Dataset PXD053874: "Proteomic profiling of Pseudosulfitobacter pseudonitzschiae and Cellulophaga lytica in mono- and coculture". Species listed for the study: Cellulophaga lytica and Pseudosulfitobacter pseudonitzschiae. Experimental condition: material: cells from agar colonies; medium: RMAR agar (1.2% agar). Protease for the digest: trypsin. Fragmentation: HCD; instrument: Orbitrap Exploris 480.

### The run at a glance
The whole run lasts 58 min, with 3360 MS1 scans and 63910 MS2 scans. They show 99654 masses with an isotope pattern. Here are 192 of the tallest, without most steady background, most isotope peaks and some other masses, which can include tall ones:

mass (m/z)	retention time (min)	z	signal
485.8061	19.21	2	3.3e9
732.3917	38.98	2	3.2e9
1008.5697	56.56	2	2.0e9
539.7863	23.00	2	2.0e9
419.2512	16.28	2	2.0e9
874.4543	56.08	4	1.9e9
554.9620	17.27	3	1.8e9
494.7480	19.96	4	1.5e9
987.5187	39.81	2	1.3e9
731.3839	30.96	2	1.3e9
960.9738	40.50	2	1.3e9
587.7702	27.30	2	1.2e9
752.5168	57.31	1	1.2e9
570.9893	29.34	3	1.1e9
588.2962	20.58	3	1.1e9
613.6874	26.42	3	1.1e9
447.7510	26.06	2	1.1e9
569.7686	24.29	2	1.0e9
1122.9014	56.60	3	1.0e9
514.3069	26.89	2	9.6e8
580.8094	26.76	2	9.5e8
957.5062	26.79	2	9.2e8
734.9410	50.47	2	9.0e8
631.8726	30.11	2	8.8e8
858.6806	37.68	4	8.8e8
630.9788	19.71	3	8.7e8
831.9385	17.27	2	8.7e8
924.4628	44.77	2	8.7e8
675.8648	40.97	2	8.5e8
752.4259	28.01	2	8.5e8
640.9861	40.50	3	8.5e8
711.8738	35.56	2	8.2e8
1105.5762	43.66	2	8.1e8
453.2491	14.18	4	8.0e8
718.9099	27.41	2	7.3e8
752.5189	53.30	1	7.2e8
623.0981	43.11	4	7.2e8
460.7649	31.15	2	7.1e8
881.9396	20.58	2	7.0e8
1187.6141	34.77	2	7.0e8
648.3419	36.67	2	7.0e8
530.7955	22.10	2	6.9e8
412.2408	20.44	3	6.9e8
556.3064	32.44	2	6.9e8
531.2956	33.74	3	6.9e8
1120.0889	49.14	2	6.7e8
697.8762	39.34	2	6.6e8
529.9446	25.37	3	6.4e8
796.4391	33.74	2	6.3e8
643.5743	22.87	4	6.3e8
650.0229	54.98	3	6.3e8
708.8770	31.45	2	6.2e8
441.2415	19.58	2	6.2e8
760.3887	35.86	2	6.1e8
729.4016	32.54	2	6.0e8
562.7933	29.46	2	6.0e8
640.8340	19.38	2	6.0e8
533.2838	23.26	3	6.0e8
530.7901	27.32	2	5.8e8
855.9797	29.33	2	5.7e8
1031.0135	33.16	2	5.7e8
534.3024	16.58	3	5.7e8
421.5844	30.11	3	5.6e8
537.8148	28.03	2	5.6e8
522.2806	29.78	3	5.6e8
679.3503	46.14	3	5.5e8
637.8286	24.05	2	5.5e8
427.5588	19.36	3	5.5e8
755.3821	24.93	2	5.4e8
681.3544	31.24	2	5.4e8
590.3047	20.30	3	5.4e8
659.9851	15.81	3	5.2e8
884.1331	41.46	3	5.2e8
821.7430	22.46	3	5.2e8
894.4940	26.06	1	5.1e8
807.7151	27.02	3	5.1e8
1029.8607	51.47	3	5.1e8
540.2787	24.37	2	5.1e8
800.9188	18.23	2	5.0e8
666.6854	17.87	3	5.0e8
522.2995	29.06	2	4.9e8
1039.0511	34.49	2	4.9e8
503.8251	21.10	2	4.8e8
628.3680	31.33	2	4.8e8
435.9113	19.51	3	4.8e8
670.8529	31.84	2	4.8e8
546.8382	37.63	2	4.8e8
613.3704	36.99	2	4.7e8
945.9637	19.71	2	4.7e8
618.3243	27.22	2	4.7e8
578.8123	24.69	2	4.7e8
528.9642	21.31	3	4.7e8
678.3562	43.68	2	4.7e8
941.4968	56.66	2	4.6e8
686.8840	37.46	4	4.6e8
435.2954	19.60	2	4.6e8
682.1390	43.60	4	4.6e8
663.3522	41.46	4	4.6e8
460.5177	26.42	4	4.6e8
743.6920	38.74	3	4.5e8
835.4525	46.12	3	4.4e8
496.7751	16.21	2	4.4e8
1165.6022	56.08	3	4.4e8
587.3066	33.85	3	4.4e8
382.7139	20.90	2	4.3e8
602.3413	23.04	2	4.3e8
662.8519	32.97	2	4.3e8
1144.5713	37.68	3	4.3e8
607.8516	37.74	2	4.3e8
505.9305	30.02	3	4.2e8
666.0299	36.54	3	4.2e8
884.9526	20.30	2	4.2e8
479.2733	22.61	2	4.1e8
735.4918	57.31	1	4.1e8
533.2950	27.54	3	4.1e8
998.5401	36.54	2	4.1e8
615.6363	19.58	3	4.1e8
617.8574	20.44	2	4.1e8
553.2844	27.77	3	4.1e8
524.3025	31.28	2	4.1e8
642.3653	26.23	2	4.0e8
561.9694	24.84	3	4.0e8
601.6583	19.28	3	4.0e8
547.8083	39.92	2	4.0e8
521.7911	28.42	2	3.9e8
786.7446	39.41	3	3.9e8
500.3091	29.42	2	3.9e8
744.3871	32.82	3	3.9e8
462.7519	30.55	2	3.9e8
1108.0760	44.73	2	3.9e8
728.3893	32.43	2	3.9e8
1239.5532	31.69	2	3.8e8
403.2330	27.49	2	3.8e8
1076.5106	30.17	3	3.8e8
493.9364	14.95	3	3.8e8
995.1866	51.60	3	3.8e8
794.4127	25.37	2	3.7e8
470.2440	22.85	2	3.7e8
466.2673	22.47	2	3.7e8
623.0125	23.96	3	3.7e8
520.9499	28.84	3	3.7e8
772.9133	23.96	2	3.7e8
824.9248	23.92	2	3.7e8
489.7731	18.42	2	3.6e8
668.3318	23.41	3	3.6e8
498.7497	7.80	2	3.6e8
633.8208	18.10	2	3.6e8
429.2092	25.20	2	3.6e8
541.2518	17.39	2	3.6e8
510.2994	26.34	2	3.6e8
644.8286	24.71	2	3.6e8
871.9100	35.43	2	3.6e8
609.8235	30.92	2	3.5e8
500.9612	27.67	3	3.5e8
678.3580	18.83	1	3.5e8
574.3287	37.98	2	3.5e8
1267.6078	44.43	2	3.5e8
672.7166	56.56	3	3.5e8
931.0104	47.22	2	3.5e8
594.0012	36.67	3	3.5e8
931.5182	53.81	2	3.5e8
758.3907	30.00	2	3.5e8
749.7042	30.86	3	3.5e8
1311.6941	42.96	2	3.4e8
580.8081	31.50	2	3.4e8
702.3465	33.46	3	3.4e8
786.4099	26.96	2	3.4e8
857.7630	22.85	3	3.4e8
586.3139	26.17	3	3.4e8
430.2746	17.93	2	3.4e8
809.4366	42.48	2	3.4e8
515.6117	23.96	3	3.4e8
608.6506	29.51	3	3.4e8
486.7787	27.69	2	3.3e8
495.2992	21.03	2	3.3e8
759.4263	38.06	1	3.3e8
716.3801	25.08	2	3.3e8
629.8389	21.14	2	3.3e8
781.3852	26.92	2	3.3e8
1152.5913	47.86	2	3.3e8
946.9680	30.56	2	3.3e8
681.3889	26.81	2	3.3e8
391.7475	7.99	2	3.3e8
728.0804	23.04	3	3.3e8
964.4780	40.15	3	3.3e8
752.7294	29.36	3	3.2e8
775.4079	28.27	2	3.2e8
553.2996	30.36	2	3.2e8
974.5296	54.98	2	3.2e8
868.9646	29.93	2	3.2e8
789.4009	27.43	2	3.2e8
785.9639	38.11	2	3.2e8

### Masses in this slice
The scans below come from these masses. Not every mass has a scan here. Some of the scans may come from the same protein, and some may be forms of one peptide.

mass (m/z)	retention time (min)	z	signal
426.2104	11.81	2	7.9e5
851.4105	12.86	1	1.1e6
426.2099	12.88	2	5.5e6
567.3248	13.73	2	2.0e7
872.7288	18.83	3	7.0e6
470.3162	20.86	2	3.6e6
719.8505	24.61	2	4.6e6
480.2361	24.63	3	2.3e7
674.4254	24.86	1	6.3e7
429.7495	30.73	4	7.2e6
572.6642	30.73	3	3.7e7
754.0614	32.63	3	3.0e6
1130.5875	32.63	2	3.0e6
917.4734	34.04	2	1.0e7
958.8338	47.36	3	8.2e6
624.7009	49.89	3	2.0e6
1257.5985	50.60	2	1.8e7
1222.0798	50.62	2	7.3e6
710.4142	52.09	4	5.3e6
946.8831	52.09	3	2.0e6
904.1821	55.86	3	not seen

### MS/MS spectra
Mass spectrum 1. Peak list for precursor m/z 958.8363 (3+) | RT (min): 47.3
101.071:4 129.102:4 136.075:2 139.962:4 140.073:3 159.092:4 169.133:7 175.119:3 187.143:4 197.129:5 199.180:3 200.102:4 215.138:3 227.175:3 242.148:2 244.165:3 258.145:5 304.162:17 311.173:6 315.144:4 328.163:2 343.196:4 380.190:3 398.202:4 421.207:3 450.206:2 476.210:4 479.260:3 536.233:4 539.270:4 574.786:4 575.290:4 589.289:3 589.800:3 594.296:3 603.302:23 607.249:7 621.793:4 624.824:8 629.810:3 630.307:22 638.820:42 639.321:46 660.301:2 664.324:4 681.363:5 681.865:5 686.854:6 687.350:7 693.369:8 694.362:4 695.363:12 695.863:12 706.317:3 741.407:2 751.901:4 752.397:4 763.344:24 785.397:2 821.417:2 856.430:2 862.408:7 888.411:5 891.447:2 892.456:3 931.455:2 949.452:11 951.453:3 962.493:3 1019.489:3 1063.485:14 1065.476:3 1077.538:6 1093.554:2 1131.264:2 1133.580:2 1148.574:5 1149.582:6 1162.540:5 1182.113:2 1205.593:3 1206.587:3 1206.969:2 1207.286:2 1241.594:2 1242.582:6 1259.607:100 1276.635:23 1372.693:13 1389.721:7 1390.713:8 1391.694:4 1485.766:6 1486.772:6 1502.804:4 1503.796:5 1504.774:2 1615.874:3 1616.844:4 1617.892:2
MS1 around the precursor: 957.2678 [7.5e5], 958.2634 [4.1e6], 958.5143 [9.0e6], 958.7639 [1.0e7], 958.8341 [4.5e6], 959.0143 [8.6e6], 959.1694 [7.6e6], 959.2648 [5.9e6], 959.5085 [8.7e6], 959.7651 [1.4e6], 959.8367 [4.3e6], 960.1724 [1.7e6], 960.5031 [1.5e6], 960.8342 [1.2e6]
Identified fragments: 1259.607 (y12) | 639.321 (b12(2+) 13C) | 638.820 (b12(2+)) | 763.344 (y7) | 603.302 (b11(2+)) | 1276.635 (b12) | 630.307 (y12(2+)) | 304.162 (y2) | 1063.485 (y10) | 1372.693 (y13) | 695.863 (b13(2+) 13C) | 695.363 (b13(2+)) | 949.452 (y9) | 1390.713 (b13 13C) | 169.133 (PV-28 internal) | 687.350 (y13(2+) 13C) | 862.408 (y8) | 1389.721 (b13) | 607.249 (y5) | 1486.772 (y14 13C) | 311.173 (PVN internal) | 1077.538 (b9) | 1242.582 (y12-17) | 1485.766 (y14) | 1149.582 (b10 13C) | 686.854 (y13(2+)) | 1503.796 (b14 13C) | 1162.540 (y11) | 258.145 (b3) | 197.129 (PV internal) | 1148.574 (b10) | 398.202 (PVNS internal) | 159.092 (imm. W) | 575.290 (b10(2+) 13C) | 476.210 (y4) | 1502.804 (b14) | 621.793 (y12-17(2+)) | 101.071 (imm. Q) | 664.324 (b6) | 343.196 (DKV internal) | 752.397 (b14(2+) 13C) | 539.270 (b9(2+)) | 574.786 (b10(2+)) | 751.901 (b14(2+)) | 200.102 (QA internal) | 315.144 (WQ internal) | 536.233 (b5) | 1615.874 (b15) | 227.175 (IL internal) | 1206.587 (b11 13C) | 706.317 (y6) | 175.119 (y1) | 421.207 (b4) | 629.810 (b12-18(2+)) | 594.296 (b11-18(2+)) | 1205.593 (b11) | 199.180 (IL-28 internal) | 242.148 (GAI internal) | 931.455 (b8-18) | 328.163 (QAGA internal) | 136.075 (imm. Y) | 1241.594 (y12-18)
Peptide: SGLYDKVWQAGAILLPVNSVGVMGDER
Reliability: 99%
From: GMP synthase [glutamine-hydrolyzing] (guaA, F0RH22)

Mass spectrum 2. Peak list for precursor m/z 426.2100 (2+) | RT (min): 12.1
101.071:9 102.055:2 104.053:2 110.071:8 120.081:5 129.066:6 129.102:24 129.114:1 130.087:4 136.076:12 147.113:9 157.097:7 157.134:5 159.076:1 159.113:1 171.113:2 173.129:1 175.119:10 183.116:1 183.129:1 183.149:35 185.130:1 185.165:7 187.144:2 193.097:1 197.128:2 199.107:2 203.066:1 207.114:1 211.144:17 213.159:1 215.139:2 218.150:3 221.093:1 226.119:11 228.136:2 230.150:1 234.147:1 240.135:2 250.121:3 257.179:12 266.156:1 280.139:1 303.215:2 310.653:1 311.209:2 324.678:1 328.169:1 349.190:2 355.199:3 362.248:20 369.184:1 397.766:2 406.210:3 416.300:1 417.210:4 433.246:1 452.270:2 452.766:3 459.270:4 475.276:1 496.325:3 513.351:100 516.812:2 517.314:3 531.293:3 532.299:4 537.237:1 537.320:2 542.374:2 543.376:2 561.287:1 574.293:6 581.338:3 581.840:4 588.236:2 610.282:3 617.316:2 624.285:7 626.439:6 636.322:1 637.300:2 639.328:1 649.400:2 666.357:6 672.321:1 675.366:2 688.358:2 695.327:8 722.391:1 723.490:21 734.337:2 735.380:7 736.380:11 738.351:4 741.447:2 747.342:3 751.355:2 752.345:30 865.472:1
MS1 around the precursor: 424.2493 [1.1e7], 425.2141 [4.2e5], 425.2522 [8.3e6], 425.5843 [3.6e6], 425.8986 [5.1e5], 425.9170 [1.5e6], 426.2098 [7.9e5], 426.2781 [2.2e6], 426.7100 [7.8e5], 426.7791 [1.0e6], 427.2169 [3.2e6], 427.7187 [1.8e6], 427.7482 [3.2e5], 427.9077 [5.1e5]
Identified fragments: 752.345 (y8) | 129.102 (a2) | 147.113 (y1) | 695.327 (y7) | 157.097 (b2) | 624.285 (y6) | 130.087 (y1-17) | 406.210 (y4) | 218.150 (y2) | 734.337 (y8-18) | 349.190 (y3) | 228.136 (b3) | 104.053 (imm. M)
Peptide: VGASMGMAK
Reliability: 99%
From: GMP synthase [glutamine-hydrolyzing] (guaA, F0RH22)
Likely interfering peptide: GAPIPIKR [z=2] - 129.066 (b2) | 175.119 (y1) | 226.119 (b3) | 303.215 (y2) | 416.300 (y3) | 513.351 (y4) | 626.439 (y5) | 723.490 (y6)

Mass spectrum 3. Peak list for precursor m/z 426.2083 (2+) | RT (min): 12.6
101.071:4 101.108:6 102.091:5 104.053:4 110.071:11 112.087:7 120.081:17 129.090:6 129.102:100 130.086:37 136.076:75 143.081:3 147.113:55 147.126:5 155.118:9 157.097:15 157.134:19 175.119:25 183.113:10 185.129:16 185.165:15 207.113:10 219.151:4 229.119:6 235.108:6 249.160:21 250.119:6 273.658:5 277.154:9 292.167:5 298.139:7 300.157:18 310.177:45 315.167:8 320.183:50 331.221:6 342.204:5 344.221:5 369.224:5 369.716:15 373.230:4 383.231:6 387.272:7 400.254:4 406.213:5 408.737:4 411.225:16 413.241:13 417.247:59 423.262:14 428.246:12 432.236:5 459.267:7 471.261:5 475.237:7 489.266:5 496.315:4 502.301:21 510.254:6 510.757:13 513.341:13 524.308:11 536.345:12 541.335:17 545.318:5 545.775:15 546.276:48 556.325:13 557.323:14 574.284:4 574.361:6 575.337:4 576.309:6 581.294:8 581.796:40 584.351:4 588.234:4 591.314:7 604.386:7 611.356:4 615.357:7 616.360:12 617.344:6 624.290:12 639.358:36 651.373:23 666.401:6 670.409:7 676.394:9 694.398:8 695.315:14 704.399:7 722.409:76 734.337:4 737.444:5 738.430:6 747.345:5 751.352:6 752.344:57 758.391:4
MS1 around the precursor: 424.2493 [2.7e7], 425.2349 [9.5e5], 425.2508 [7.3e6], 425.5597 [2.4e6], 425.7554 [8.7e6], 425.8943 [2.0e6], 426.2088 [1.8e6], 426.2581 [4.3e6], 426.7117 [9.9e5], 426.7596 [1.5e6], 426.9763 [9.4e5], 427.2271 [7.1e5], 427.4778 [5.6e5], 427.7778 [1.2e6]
The same precursor as scan 2. Recurring here: that scan's b2, y1, y4, y6, y7 and y8.
Identified fragments: 129.102 (a2) | 752.344 (y8) | 147.113 (y1) | 130.086 (y1-17) | 157.097 (b2) | 695.315 (y7) | 624.290 (y6) | 315.167 (b4) | 101.108 (imm. K) | 406.213 (y4) | 104.053 (imm. M) | 734.337 (y8-18)
Peptide: VGASMGMAK
Reliability: 90%
From: GMP synthase [glutamine-hydrolyzing] (guaA, F0RH22)
Likely interfering peptide: KADILYK [z=2] - 310.177 (y2) | 423.262 (y3) | 536.345 (y4) | 541.335 (b5) | 651.373 (y5) | 704.399 (b6) | 722.409 (y6)

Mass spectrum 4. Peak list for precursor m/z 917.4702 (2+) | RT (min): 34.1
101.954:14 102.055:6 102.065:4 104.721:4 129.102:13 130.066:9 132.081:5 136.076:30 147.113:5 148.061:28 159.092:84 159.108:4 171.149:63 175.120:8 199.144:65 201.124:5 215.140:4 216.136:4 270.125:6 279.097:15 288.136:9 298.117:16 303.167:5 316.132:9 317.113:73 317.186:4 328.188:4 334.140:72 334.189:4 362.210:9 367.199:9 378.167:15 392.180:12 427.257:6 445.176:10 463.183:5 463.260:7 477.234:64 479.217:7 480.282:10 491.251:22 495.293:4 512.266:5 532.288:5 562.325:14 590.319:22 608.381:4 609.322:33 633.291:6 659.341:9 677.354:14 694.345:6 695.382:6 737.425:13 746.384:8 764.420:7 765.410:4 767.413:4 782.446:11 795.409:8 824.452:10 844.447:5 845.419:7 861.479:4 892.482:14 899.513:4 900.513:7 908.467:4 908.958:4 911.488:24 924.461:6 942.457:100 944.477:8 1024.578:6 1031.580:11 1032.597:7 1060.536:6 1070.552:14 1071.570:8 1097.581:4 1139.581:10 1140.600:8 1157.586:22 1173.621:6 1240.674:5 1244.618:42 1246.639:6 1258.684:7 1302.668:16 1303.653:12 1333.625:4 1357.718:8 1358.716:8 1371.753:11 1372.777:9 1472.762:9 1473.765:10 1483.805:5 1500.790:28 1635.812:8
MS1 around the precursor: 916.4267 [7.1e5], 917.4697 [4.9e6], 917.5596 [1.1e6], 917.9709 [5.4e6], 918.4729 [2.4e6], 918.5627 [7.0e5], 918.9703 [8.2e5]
Identified fragments: 942.457 (y8) | 159.092 (imm. W) | 334.140 (y2) | 199.144 (b2) | 477.234 (b4) | 171.149 (a2) | 1244.618 (y11) | 609.322 (PPATIE internal) | 136.076 (imm. Y) | 148.061 (y1) | 1500.790 (b14) | 1157.586 (y10) | 590.319 (b5) | 491.251 (VYDI internal) | 279.097 (YD internal) | 378.167 (VYD internal) | 562.325 (a5) | 1070.552 (y9) | 892.482 (b8) | 677.354 (b6) | 392.180 (YDI internal) | 1371.753 (b13) | 445.176 (y3-18) | 480.282 (PPATI internal) | 1139.581 (y10-18) | 316.132 (y2-18) | 362.210 (b3) | 659.341 (b6-18) | 367.199 (PPAT internal) | 1140.600 (b11-17) | 479.217 (YDIS internal) | 102.055 (imm. E) | 463.183 (y3) | 201.124 (IS internal) | 303.167 (SSK internal) | 215.140 (TI internal) | 908.958 (precursor-17(2+)) | 908.467 (precursor-18(2+)) | 216.136 (SK internal)
Peptide: VVYDISSKPPATIEWE
Reliability: 99%
From: GMP synthase [glutamine-hydrolyzing] (guaA, F0RH22)

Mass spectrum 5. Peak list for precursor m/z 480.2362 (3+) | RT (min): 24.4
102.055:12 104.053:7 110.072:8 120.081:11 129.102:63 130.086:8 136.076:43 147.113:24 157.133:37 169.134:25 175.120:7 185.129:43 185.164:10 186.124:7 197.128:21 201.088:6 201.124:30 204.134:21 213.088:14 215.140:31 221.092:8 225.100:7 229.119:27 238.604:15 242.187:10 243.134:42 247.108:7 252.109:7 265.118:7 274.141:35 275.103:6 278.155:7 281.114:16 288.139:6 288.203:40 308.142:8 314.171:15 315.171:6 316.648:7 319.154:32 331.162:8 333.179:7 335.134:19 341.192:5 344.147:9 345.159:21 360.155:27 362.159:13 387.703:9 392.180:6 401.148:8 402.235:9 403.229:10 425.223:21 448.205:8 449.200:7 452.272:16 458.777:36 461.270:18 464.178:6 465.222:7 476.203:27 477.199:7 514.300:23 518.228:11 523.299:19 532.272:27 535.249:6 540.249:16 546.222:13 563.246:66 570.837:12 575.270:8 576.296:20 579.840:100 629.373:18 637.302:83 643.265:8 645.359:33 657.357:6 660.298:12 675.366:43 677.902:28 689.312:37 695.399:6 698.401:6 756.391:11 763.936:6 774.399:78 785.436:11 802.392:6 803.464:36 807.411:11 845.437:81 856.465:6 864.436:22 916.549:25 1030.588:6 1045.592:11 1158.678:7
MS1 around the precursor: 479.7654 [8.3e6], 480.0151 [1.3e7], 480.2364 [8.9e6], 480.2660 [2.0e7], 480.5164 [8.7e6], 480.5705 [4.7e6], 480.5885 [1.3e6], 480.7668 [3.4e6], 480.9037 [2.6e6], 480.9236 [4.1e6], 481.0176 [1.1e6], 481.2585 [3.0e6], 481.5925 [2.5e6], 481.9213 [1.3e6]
Identified fragments: 637.302 (y5) | 774.399 (a8) | 129.102 (y1-18) | 689.312 (b7) | 319.154 (y5(2+)) | 360.155 (PDF internal) | 476.203 (b4) | 147.113 (y1) | 864.436 (y8) | 425.223 (y3) | 345.159 (b7(2+)) | 540.249 (y4) | 238.604 (b4(2+)) | 362.159 (b3) | 120.081 (imm. F) | 807.411 (y7) | 344.147 (b3-18) | 130.086 (y1-17) | 575.270 (b5) | 110.072 (imm. H) | 448.205 (a4) | 316.648 (b6(2+)) | 225.100 (b2) | 104.053 (imm. M) | 278.155 (y2) | 802.392 (b8) | 288.139 (b5(2+))
Peptide: SHHNVGGLPDFMK
Reliability: 99%
From: GMP synthase [glutamine-hydrolyzing] (guaA, F0RH22)
Likely interfering peptide: VEYGNPVIEIKVDKEGK [z=4] - 204.134 (y2) | 229.119 (b2) | 333.179 (y3) | 392.180 (b3) | 461.270 (y4) | 563.246 (b5) | 576.296 (y5) | 660.298 (b6) | 675.366 (y6) | 803.464 (y7) | 916.549 (y8) | 1045.592 (y9) | 1158.678 (y10)

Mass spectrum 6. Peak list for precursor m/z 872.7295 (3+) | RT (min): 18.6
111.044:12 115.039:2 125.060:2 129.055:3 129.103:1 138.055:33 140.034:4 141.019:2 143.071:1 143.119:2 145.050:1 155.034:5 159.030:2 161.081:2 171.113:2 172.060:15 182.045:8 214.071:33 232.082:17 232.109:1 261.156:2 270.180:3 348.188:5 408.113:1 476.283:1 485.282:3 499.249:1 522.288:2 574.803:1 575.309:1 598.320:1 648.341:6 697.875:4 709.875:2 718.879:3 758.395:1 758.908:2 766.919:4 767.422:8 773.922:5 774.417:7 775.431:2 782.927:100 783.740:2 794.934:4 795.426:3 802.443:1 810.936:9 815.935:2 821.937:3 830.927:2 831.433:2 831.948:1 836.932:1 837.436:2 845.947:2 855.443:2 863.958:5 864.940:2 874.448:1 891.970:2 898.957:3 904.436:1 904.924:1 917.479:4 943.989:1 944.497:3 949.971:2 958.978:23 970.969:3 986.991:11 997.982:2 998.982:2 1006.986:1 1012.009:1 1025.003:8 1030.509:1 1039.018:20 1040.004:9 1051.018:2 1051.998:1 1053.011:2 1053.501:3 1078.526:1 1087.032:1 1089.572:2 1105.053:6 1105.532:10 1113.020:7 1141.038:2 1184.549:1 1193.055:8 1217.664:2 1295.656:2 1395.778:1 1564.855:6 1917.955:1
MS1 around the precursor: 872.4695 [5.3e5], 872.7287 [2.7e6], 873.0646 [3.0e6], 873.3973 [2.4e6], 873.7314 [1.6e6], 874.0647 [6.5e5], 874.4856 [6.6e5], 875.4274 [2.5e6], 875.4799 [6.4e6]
Identified fragments: no ion series assigned
Peptide: unidentified

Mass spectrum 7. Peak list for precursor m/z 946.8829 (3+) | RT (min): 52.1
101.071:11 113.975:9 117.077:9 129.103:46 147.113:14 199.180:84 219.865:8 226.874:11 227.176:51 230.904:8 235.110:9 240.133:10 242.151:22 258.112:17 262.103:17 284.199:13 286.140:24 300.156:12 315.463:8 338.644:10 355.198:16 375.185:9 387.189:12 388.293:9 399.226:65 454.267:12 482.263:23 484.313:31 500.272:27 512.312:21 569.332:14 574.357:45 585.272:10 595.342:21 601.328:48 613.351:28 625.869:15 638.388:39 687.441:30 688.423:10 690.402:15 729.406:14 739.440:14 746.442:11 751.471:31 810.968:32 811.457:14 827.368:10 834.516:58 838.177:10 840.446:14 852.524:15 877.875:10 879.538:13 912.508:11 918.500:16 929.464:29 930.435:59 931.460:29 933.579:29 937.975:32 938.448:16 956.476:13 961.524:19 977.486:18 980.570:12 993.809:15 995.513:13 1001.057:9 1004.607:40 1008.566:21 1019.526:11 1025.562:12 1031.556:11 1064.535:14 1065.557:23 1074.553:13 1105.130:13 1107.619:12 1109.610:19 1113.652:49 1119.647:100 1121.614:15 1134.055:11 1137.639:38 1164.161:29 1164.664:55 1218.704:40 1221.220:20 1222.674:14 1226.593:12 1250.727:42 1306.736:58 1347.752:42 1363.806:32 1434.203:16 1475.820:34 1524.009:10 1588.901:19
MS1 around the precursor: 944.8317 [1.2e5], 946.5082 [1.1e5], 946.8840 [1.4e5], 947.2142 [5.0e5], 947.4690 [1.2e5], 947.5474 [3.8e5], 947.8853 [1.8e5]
Identified fragments: 1119.647 (y10) | 199.180 (a2) | 399.226 (b4) | 1306.736 (y24(2+)) | 834.516 (y7) | 1164.664 (y21(2+) 13C) | 227.176 (b2) | 1113.652 (y20(2+)) | 129.103 (y1-18) | 574.357 (y5) | 1347.752 (y12) | 1250.727 (b12) | 1218.704 (y11) | 1004.607 (y9) | 638.388 (PEKVAI internal) | 1137.639 (b11) | 1475.820 (y13) | 1363.806 (b13) | 810.968 (b15(2+)) | 484.313 (a5) | 687.441 (y6) | 933.579 (y8) | 1164.161 (y21(2+)) | 613.351 (b6) | 286.140 (LGD internal) | 242.151 (LQ internal) | 595.342 (b6-18) | 512.312 (b5) | 1588.901 (y14) | 355.198 (PEK internal) | 625.869 (b12(2+)) | 147.113 (y1) | 729.406 (y13-18(2+)) | 569.332 (b11(2+)) | 1105.130 (y20-17(2+)) | 284.199 (b3) | 300.156 (IGE internal) | 454.267 (PEKV internal) | 387.189 (GDIT internal) | 101.071 (imm. Q) | 746.442 (b14(2+)) | 388.293 (y3)
Peptide: ILGDITPEKVAILQEVDAVFIGELKK
Reliability: 99%
From: GMP synthase [glutamine-hydrolyzing] (guaA, F0RH22)

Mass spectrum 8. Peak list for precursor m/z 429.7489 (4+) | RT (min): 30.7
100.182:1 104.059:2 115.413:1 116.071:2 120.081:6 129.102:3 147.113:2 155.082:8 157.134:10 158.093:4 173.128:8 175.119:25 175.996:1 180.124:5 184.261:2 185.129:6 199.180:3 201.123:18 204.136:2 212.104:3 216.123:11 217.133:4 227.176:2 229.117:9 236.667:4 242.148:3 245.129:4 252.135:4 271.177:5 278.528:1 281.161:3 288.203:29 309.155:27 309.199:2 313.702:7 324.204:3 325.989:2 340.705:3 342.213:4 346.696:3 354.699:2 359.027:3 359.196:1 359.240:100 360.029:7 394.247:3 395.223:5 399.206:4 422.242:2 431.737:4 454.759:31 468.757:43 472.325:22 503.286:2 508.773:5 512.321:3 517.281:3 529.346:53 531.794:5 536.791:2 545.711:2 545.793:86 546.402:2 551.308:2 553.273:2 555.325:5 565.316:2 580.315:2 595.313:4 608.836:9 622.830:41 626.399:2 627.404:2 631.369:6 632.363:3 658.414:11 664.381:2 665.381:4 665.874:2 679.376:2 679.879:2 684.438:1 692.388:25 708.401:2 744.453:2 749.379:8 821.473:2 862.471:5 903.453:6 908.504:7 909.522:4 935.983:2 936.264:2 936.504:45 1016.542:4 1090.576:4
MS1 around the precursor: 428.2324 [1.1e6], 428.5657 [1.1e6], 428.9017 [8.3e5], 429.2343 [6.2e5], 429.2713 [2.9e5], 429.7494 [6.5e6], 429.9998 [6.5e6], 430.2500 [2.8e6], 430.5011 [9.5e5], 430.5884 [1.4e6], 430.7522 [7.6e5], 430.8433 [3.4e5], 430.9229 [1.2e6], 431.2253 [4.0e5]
Identified fragments: 359.240 (y3) | 545.793 (b10(2+)) | 529.346 (y5) | 936.504 (b8) | 468.757 (b8(2+)) | 622.830 (b12(2+)) | 288.203 (y2) | 309.155 (PGPG internal) | 175.119 (y1) | 692.388 (b6) | 472.325 (y4) | 201.123 (a2) | 157.134 (LA-28 internal) | 229.117 (b2) | 155.082 (PG internal) | 908.504 (a8) | 313.702 (y6(2+)) | 120.081 (imm. F) | 185.129 (LA internal) | 271.177 (y2-17) | 555.325 (b5) | 395.223 (b7(2+)) | 508.773 (b9-17(2+)) | 180.124 (y3(2+)) | 158.093 (y1-17) | 236.667 (y4(2+)) | 245.129 (PF internal) | 399.206 (PFPG internal) | 1090.576 (b10) | 342.213 (y7(2+)) | 217.133 (PF-28 internal) | 252.135 (PGP internal) | 199.180 (LL-28 internal) | 212.104 (GPG internal) | 346.696 (b6(2+)) | 517.281 (b9(2+)) | 242.148 (GLA internal) | 512.321 (y5-17) | 553.273 (PFPGPG internal) | 679.879 (b13(2+) 13C) | 679.376 (b13(2+)) | 227.176 (LL internal) | 536.791 (b10-18(2+)) | 626.399 (y6) | 422.242 (PGPGL internal)
Peptide: DLLGRHPFPGPGLAIR
Reliability: 99%
From: GMP synthase [glutamine-hydrolyzing] (guaA, F0RH22)

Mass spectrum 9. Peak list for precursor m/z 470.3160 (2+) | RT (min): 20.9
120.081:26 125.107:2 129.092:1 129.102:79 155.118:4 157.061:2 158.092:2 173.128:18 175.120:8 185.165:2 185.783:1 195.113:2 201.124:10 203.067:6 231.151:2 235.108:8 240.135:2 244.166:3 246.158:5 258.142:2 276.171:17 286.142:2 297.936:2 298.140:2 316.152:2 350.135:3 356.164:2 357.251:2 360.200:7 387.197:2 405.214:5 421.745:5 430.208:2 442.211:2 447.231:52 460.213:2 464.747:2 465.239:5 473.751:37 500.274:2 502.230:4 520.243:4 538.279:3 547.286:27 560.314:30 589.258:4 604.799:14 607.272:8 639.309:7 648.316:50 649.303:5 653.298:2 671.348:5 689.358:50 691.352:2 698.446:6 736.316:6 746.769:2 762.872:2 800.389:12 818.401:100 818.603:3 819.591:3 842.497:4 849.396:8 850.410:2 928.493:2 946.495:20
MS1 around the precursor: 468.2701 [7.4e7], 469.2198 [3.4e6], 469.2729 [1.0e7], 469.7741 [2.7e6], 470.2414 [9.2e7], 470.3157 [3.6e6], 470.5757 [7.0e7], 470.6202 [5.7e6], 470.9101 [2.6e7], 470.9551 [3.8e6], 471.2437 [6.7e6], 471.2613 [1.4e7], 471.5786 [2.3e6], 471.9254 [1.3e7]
Identified fragments: no ion series assigned
Peptide: unidentified
Some peaks fit a peptide that may have been co-isolated: LSDFKEEISNAR [z=3] - 175.120 (y1) | 201.124 (b2) | 246.158 (y2) | 316.152 (b3) | 360.200 (y3) | 447.231 (y4) | 560.314 (y5) | 689.358 (y6) | 818.401 (y7) | 849.396 (b7) | 946.495 (y8)

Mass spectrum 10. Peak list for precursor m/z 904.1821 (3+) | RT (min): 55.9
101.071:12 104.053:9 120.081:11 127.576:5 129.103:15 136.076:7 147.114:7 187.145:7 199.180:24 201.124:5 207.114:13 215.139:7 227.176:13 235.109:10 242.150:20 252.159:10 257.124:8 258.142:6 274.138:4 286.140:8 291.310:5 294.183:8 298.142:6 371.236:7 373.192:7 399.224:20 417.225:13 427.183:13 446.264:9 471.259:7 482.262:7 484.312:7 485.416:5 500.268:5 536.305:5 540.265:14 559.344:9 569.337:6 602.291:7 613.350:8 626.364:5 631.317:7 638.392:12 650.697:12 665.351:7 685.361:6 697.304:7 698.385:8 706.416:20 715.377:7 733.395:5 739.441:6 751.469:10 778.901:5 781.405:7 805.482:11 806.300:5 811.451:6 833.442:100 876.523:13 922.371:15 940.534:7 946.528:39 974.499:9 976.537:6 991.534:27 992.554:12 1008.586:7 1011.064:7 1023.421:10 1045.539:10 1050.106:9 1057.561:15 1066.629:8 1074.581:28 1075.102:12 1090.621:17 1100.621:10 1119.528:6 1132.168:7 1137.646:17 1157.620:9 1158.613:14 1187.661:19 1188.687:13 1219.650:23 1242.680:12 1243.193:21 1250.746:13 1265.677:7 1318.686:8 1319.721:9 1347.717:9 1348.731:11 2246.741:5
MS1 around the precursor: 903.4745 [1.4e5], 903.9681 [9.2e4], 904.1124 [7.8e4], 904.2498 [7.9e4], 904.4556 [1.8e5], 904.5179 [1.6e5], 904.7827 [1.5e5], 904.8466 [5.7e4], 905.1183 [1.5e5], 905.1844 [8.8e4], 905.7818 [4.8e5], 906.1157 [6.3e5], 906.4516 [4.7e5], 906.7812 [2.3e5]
Relative to scan 7, this peptide measures about 128.10 Da lighter. Recurring here: that scan's b2, b4, b6, b11, b11(2+), b12 and y1. Shifted by that mass: scan 7's y5 to 446.264 (y4 here), y6 to 559.344 (y5 here), y7 to 706.416 (y6 here), y8 to 805.482 (y7 here), y9 to 876.523 (y8 here).
Identified fragments: 991.534 (y9) | 199.180 (a2) | 1219.650 (y11) | 706.416 (y6) | 399.224 (b4) | 1137.646 (b11) | 1090.621 (y10) | 129.103 (y1-18) | 1250.746 (b12) | 876.523 (y8) | 227.176 (b2) | 992.554 (y18-17(2+)) | 101.071 (imm. Q) | 1242.680 (y23(2+)) | 638.392 (PEKVAI internal) | 805.482 (y7) | 1348.731 (y12 13C) | 120.081 (imm. F) | 1347.717 (y12) | 559.344 (y5) | 446.264 (y4) | 1066.629 (b10) | 613.350 (b6) | 286.140 (LGD internal) | 665.351 (y12-18(2+)) | 147.114 (y1) | 569.337 (b11(2+))
Peptide: ILGDITPEKVAILQEVDAVFIGELK
Reliability: 98%
From: GMP synthase [glutamine-hydrolyzing] (guaA, F0RH22)

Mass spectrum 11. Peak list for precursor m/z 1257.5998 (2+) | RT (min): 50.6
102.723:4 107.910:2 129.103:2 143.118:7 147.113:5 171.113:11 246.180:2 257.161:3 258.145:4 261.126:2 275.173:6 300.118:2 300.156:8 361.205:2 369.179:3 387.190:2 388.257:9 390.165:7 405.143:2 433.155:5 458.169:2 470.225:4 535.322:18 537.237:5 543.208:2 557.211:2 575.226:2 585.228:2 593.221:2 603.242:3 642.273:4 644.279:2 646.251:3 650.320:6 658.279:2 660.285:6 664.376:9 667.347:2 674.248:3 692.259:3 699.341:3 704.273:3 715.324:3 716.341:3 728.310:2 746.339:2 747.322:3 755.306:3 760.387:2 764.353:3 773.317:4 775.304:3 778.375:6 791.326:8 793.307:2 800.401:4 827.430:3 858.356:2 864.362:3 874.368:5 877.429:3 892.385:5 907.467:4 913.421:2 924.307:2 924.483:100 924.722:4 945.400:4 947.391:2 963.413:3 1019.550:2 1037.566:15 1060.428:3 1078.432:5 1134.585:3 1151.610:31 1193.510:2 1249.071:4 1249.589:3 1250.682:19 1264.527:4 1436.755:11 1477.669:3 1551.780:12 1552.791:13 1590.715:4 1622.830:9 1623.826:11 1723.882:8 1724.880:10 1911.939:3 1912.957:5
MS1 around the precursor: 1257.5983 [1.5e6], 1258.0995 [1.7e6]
Identified fragments: 924.483 (y7) | 1151.610 (y9) | 1250.682 (y10) | 535.322 (y4) | 1037.566 (y8) | 1552.791 (y12 13C) | 1551.780 (y12) | 1623.826 (y13 13C) | 1436.755 (y11) | 171.113 (b2) | 1724.880 (y14 13C) | 388.257 (y3) | 664.376 (y5) | 1622.830 (y13) | 1723.882 (y14) | 300.156 (b3) | 791.326 (b8) | 390.165 (PYE internal) | 143.118 (a2) | 778.375 (PYEFLQ internal) | 660.285 (b7) | 275.173 (y2) | 650.320 (PYEFL internal) | 1078.432 (b11) | 537.237 (PYEF internal) | 1912.957 (y16 13C) | 874.368 (b9-18) | 433.155 (ESTD internal) | 892.385 (b9) | 147.113 (y1) | 258.145 (y2-17) | 1590.715 (b15) | 642.273 (b7-18) | 907.467 (y7-17) | 945.400 (b10-18) | 1249.071 (precursor-17(2+)) | 773.317 (b8-18) | 1264.527 (b12) | 470.225 (b5-18) | 257.161 (y2-18) | 827.430 (y6) | 963.413 (b10) | 369.179 (b4-18) | 1060.428 (b11-18) | 1911.939 (y16) | 1134.585 (y9-17) | 405.143 (TDGM internal) | 261.126 (PY internal) | 1019.550 (y8-18) | 129.103 (y1-18) | 387.190 (b4)
Peptide: AVESTDGMTADWVNLPYEFLQK
Reliability: 99%
From: GMP synthase [glutamine-hydrolyzing] (guaA, F0RH22)

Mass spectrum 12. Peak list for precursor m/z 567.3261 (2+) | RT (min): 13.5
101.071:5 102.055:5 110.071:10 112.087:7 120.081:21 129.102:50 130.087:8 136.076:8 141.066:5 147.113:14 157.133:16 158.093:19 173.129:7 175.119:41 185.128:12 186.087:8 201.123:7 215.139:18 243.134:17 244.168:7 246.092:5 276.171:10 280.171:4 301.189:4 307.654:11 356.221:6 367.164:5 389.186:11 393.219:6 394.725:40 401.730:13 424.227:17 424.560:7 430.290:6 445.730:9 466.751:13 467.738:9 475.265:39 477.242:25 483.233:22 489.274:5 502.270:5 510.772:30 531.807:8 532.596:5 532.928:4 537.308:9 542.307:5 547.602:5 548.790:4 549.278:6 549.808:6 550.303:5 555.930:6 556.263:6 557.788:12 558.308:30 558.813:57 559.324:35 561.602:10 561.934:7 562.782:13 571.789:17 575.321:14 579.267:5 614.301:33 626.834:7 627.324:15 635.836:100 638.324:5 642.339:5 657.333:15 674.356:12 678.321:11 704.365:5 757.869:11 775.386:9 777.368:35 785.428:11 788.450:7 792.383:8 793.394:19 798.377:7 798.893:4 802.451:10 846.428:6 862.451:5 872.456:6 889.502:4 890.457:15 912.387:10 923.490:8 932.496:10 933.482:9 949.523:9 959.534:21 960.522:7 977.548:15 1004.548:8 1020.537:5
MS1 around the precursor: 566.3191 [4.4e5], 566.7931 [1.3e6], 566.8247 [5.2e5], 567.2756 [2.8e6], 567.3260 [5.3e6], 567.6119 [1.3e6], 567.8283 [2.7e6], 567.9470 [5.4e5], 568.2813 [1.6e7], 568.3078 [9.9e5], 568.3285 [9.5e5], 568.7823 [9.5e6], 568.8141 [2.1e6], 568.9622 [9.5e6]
Identified fragments: 558.813 (precursor-17(2+)) | 175.119 (y1) | 475.265 (y7(2+)) | 559.324 (y4) | 959.534 (b8) | 120.081 (imm. F) | 158.093 (y1-17) | 157.133 (a2) | 657.333 (y5-17) | 575.321 (b5) | 466.751 (y7-17(2+)) | 401.730 (y6(2+)) | 185.128 (b2) | 674.356 (y5) | 785.428 (b7-18) | 932.496 (y7-17) | 802.451 (y6) | 949.523 (y7) | 531.807 (y8(2+)) | 112.087 (imm. R-17) | 430.290 (y3) | 393.219 (b7-18(2+)) | 704.365 (b6) | 542.307 (y4-17) | 102.055 (imm. E) | 280.171 (y4(2+))
Peptide: ALFKDEVRR
Reliability: 99%
From: GMP synthase [glutamine-hydrolyzing] (guaA, F0RH22)

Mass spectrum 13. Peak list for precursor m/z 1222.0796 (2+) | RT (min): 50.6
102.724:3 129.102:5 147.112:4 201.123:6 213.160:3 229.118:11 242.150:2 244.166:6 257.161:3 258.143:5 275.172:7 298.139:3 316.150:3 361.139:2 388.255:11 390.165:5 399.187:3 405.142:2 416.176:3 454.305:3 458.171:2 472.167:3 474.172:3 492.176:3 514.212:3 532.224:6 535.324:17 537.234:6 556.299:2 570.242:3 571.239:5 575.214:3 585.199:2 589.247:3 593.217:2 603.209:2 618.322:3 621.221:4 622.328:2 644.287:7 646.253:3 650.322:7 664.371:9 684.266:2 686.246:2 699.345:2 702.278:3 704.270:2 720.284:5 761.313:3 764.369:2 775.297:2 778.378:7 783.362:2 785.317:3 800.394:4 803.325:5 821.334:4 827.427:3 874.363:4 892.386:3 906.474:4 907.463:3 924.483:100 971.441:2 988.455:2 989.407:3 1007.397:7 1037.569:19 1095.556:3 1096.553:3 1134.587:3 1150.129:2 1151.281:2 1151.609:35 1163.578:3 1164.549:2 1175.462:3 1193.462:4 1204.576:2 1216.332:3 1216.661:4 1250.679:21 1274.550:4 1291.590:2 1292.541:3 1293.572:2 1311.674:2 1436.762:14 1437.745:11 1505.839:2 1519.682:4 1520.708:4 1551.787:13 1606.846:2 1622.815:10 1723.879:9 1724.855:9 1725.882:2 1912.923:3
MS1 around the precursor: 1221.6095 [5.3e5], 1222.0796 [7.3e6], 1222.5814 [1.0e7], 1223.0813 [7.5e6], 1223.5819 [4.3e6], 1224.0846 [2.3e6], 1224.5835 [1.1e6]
Relative to scan 11, the neutral mass is about 71.04 Da lighter. The two peak together, so the shorter may have broken off the longer in the ion source. The peaks in common include scan 11's y7, y8, y9, y10, y11, y12, y13 and y14. Shifted by that mass: scan 11's b3 to 229.118 (b2 here), b4 to 316.150 (b3 here), b7 to 589.247 (b6 here), b8 to 720.284 (b7 here), b9 to 821.334 (b8 here).
Identified fragments: 924.483 (y7) | 1151.609 (y9) | 1250.679 (y10) | 1037.569 (y8) | 535.324 (y4) | 1436.762 (y11) | 1551.787 (y12) | 229.118 (b2) | 388.255 (y3) | 1622.815 (y13) | 1723.879 (y14) | 664.371 (y5) | 275.172 (y2) | 778.378 (PYEFLQ internal) | 650.322 (PYEFL internal) | 1007.397 (b10) | 201.123 (a2) | 537.234 (PYEF internal) | 532.224 (b5) | 258.143 (y2-17) | 803.325 (b8-18) | 390.165 (PYE internal) | 571.239 (b6-18) | 720.284 (b7) | 129.102 (y1-18) | 147.112 (y1) | 874.363 (b9-18) | 1274.550 (b12-18) | 821.334 (b8) | 1193.462 (b11) | 906.474 (y7-18) | 1519.682 (b14) | 907.463 (y7-17) | 1292.541 (b12) | 702.278 (b7-18) | 399.187 (b4-18) | 1134.587 (y9-17) | 316.150 (b3) | 827.427 (y6) | 298.139 (b3-18) | 514.212 (b5-18) | 892.386 (b9) | 1175.462 (b11-18) | 589.247 (b6) | 257.161 (y2-18) | 242.150 (LQ internal) | 405.142 (TDGM internal)
Peptide: VESTDGMTADWVNLPYEFLQK
Reliability: 99%
From: GMP synthase [glutamine-hydrolyzing] (guaA, F0RH22)

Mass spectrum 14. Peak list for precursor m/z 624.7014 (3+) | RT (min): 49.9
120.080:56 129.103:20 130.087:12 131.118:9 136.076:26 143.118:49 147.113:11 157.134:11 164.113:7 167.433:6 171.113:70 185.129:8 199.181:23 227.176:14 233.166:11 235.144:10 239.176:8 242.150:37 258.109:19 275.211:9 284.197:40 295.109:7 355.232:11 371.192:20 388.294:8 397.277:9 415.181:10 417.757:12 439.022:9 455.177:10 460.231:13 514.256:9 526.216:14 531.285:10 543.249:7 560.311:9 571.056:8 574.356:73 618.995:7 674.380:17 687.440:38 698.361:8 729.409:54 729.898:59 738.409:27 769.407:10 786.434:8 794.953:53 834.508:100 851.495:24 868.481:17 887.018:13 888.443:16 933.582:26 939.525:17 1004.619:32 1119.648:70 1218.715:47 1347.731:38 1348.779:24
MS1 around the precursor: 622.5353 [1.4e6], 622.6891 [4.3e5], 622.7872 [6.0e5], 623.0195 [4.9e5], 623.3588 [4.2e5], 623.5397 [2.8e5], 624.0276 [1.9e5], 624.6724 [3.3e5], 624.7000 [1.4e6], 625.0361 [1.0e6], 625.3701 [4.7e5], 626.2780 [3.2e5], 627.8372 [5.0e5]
Relative to scan 7, this peptide measures about 966.54 Da lighter. Shared peaks include scan 7's y5, y6, y7, y8, y9, y10, y11 and y12.
Identified fragments: 834.508 (y7) | 574.356 (y5) | 171.113 (b2) | 1119.648 (y10) | 729.898 (y13-17(2+)) | 120.080 (imm. F) | 729.409 (y13-18(2+)) | 794.953 (y14(2+)) | 143.118 (a2) | 1218.715 (y11) | 284.197 (b3) | 1347.731 (y12) | 687.440 (y6) | 242.150 (LQ internal) | 1004.619 (y9) | 738.409 (y13(2+)) | 933.582 (y8) | 851.495 (y15(2+)) | 199.181 (IL-28 internal) | 129.103 (y1-18) | 371.192 (LQE internal) | 258.109 (QE internal) | 674.380 (y12(2+)) | 939.525 (b9) | 868.481 (b8) | 227.176 (IL internal) | 887.018 (y16(2+)) | 130.087 (y1-17) | 417.757 (y7(2+)) | 355.232 (ILQ internal) | 157.134 (AI-28 internal) | 147.113 (y1) | 415.181 (EVDA internal) | 275.211 (y2) | 397.277 (b4) | 388.294 (y3) | 786.434 (y14-17(2+)) | 185.129 (AI internal)
Peptide: VAILQEVDAVFIGELKK
Reliability: 99%
From: GMP synthase [glutamine-hydrolyzing] (guaA, F0RH22)

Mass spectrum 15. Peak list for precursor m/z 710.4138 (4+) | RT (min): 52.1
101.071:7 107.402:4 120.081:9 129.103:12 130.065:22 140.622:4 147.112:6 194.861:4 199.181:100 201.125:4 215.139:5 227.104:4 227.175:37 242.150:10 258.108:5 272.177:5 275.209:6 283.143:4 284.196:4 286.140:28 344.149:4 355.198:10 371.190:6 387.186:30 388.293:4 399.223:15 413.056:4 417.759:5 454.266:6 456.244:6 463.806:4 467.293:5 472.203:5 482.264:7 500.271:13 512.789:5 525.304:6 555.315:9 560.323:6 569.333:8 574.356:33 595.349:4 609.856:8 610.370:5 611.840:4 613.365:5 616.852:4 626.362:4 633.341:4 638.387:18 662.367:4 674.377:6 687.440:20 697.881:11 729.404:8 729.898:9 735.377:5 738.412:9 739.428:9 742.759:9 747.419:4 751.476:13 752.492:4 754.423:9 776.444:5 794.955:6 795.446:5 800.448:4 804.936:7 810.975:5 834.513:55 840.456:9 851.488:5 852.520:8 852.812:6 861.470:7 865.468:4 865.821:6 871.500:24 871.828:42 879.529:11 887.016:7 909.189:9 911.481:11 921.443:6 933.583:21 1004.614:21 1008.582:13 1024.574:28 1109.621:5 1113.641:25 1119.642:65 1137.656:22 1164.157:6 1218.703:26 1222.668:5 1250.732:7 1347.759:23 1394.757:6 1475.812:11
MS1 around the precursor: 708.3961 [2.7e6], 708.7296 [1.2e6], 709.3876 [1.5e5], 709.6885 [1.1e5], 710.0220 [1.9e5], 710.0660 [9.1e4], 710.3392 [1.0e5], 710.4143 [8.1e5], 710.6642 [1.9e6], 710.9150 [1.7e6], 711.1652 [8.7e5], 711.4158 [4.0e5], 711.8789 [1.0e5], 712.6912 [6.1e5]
The same neutral mass as scan 7, at another charge and at about the same time. Recurring here: that scan's y8, y9, y10, y11, y12, y13, y20(2+) and y21(2+).
Identified fragments: 199.181 (a2) | 1119.642 (y10) | 834.513 (y7) | 871.828 (y24(3+) 13C) | 227.175 (b2) | 574.356 (y5) | 387.186 (GDIT internal) | 286.140 (LGD internal) | 1218.703 (y11) | 1113.641 (y20(2+)) | 871.500 (y24(3+)) | 1347.759 (y12) | 1137.656 (b11) | 933.583 (y8) | 1004.614 (y9) | 687.440 (y6) | 638.387 (PEKVAI internal) | 399.223 (b4) | 129.103 (y1-18) | 1475.812 (y13) | 242.150 (LQ internal) | 355.198 (PEK internal) | 738.412 (y13(2+)) | 909.189 (y25(3+)) | 742.759 (y20(3+)) | 729.898 (y13-17(2+)) | 120.081 (imm. F) | 569.333 (b11(2+)) | 609.856 (y11(2+)) | 729.404 (y13-18(2+)) | 101.071 (imm. Q) | 887.016 (y16(2+)) | 1250.732 (b12) | 1164.157 (y21(2+)) | 674.377 (y12(2+)) | 560.323 (y10(2+)) | 371.190 (LQE internal) | 275.209 (y2) | 456.244 (TPEK internal) | 525.304 (b10-17(2+)) | 794.955 (y14(2+)) | 147.112 (y1) | 454.266 (PEKV internal) | 258.108 (QE internal) | 472.203 (QEVD internal) | 851.488 (y15(2+)) | 467.293 (y8(2+)) | 613.365 (b6) | 417.759 (y7(2+)) | 810.975 (b15(2+)) | 776.444 (y21(3+)) | 215.139 (IT internal) | 388.293 (y3) | 284.196 (b3) | 595.349 (b6-18) | 227.104 (PE internal)
Peptide: ILGDITPEKVAILQEVDAVFIGELKK
Reliability: 99%
From: GMP synthase [glutamine-hydrolyzing] (guaA, F0RH22)

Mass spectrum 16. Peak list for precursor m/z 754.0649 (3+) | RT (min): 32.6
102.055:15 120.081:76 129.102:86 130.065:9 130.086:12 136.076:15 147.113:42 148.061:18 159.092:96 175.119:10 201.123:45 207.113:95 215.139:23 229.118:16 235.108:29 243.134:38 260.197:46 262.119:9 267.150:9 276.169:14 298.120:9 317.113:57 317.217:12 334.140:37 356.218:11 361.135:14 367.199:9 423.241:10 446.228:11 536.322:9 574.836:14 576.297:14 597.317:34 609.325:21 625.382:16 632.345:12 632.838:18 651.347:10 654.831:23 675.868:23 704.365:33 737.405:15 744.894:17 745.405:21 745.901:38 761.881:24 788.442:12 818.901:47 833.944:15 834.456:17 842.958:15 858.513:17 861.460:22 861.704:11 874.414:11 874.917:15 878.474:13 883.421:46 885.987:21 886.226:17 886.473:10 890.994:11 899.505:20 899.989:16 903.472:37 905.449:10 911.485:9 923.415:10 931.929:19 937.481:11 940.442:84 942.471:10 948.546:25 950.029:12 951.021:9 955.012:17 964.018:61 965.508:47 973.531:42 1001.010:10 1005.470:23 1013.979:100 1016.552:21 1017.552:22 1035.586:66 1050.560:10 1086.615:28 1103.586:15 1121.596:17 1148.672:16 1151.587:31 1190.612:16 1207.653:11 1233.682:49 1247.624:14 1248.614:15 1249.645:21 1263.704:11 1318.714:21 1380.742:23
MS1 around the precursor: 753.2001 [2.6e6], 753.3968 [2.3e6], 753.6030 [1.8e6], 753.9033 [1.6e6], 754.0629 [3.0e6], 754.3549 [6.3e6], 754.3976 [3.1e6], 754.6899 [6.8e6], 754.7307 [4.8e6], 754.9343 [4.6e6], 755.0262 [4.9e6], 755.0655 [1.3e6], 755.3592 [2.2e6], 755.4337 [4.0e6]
Compared with scan 4, this peptide measures about 426.25 Da heavier. Recurring here: scan 4's y1, y2 and y8. Shifted by that mass: that scan's b2 to 625.382 (b6 here), b3 to 788.442 (b7 here), b4 to 903.472 (b8 here), b5 to 1016.552 (b9 here), b6 to 1103.586 (b10 here).
Identified fragments: 159.092 (imm. W) | 129.102 (a2) | 964.018 (b18(2+)) | 903.472 (b8) | 334.140 (y2) | 1017.552 (b9 13C) | 1016.552 (b9) | 1318.714 (b12) | 609.325 (PPATIE internal) | 899.505 (b17(2+)) | 148.061 (y1) | 955.012 (b18-18(2+)) | 1190.612 (b11) | 625.382 (b6) | 136.076 (imm. Y) | 1103.586 (b10) | 102.055 (imm. E) | 842.958 (b16(2+)) | 833.944 (b16-18(2+)) | 788.442 (b7) | 890.994 (b17-17(2+)) | 651.347 (b12-17(2+)) | 942.471 (y8) | 367.199 (PPAT internal)
Peptide: GVNRVVYDISSKPPATIEWE
Reliability: 90%
From: GMP synthase [glutamine-hydrolyzing] (guaA, F0RH22)

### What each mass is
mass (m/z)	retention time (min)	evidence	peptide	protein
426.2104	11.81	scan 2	VGASMGMAK	guaA
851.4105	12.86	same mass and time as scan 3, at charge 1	VGASMGMAK	guaA
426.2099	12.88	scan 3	VGASMGMAK	guaA
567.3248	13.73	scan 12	ALFKDEVRR	guaA
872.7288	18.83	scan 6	unlabelled	-
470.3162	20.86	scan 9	unlabelled	-
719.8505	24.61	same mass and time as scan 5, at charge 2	SHHNVGGLPDFMK	guaA
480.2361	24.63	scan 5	SHHNVGGLPDFMK	guaA
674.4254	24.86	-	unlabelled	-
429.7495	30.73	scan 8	DLLGRHPFPGPGLAIR	guaA
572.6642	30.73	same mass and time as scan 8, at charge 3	DLLGRHPFPGPGLAIR	guaA
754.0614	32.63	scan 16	GVNRVVYDISSKPPATIEWE	guaA
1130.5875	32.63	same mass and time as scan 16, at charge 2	GVNRVVYDISSKPPATIEWE	guaA
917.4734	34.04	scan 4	VVYDISSKPPATIEWE	guaA
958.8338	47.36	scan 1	SGLYDKVWQAGAILLPVNSVGVMGDER	guaA
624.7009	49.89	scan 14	VAILQEVDAVFIGELKK	guaA
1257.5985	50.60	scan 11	AVESTDGMTADWVNLPYEFLQK	guaA
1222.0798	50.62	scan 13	VESTDGMTADWVNLPYEFLQK	guaA
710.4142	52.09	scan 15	ILGDITPEKVAILQEVDAVFIGELKK	guaA
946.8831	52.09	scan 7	ILGDITPEKVAILQEVDAVFIGELKK	guaA
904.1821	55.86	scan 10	ILGDITPEKVAILQEVDAVFIGELK	guaA

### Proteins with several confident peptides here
- Scans 1, 2, 3, 4, 5, 7, 8, 10, 11, 12, 13, 14, 15 and 16: 12 peptides of GMP synthase [glutamine-hydrolyzing] (guaA, F0RH22). These scans cover residues 343-355, 364-450, 460-481 and 492-511 of its 511 residues.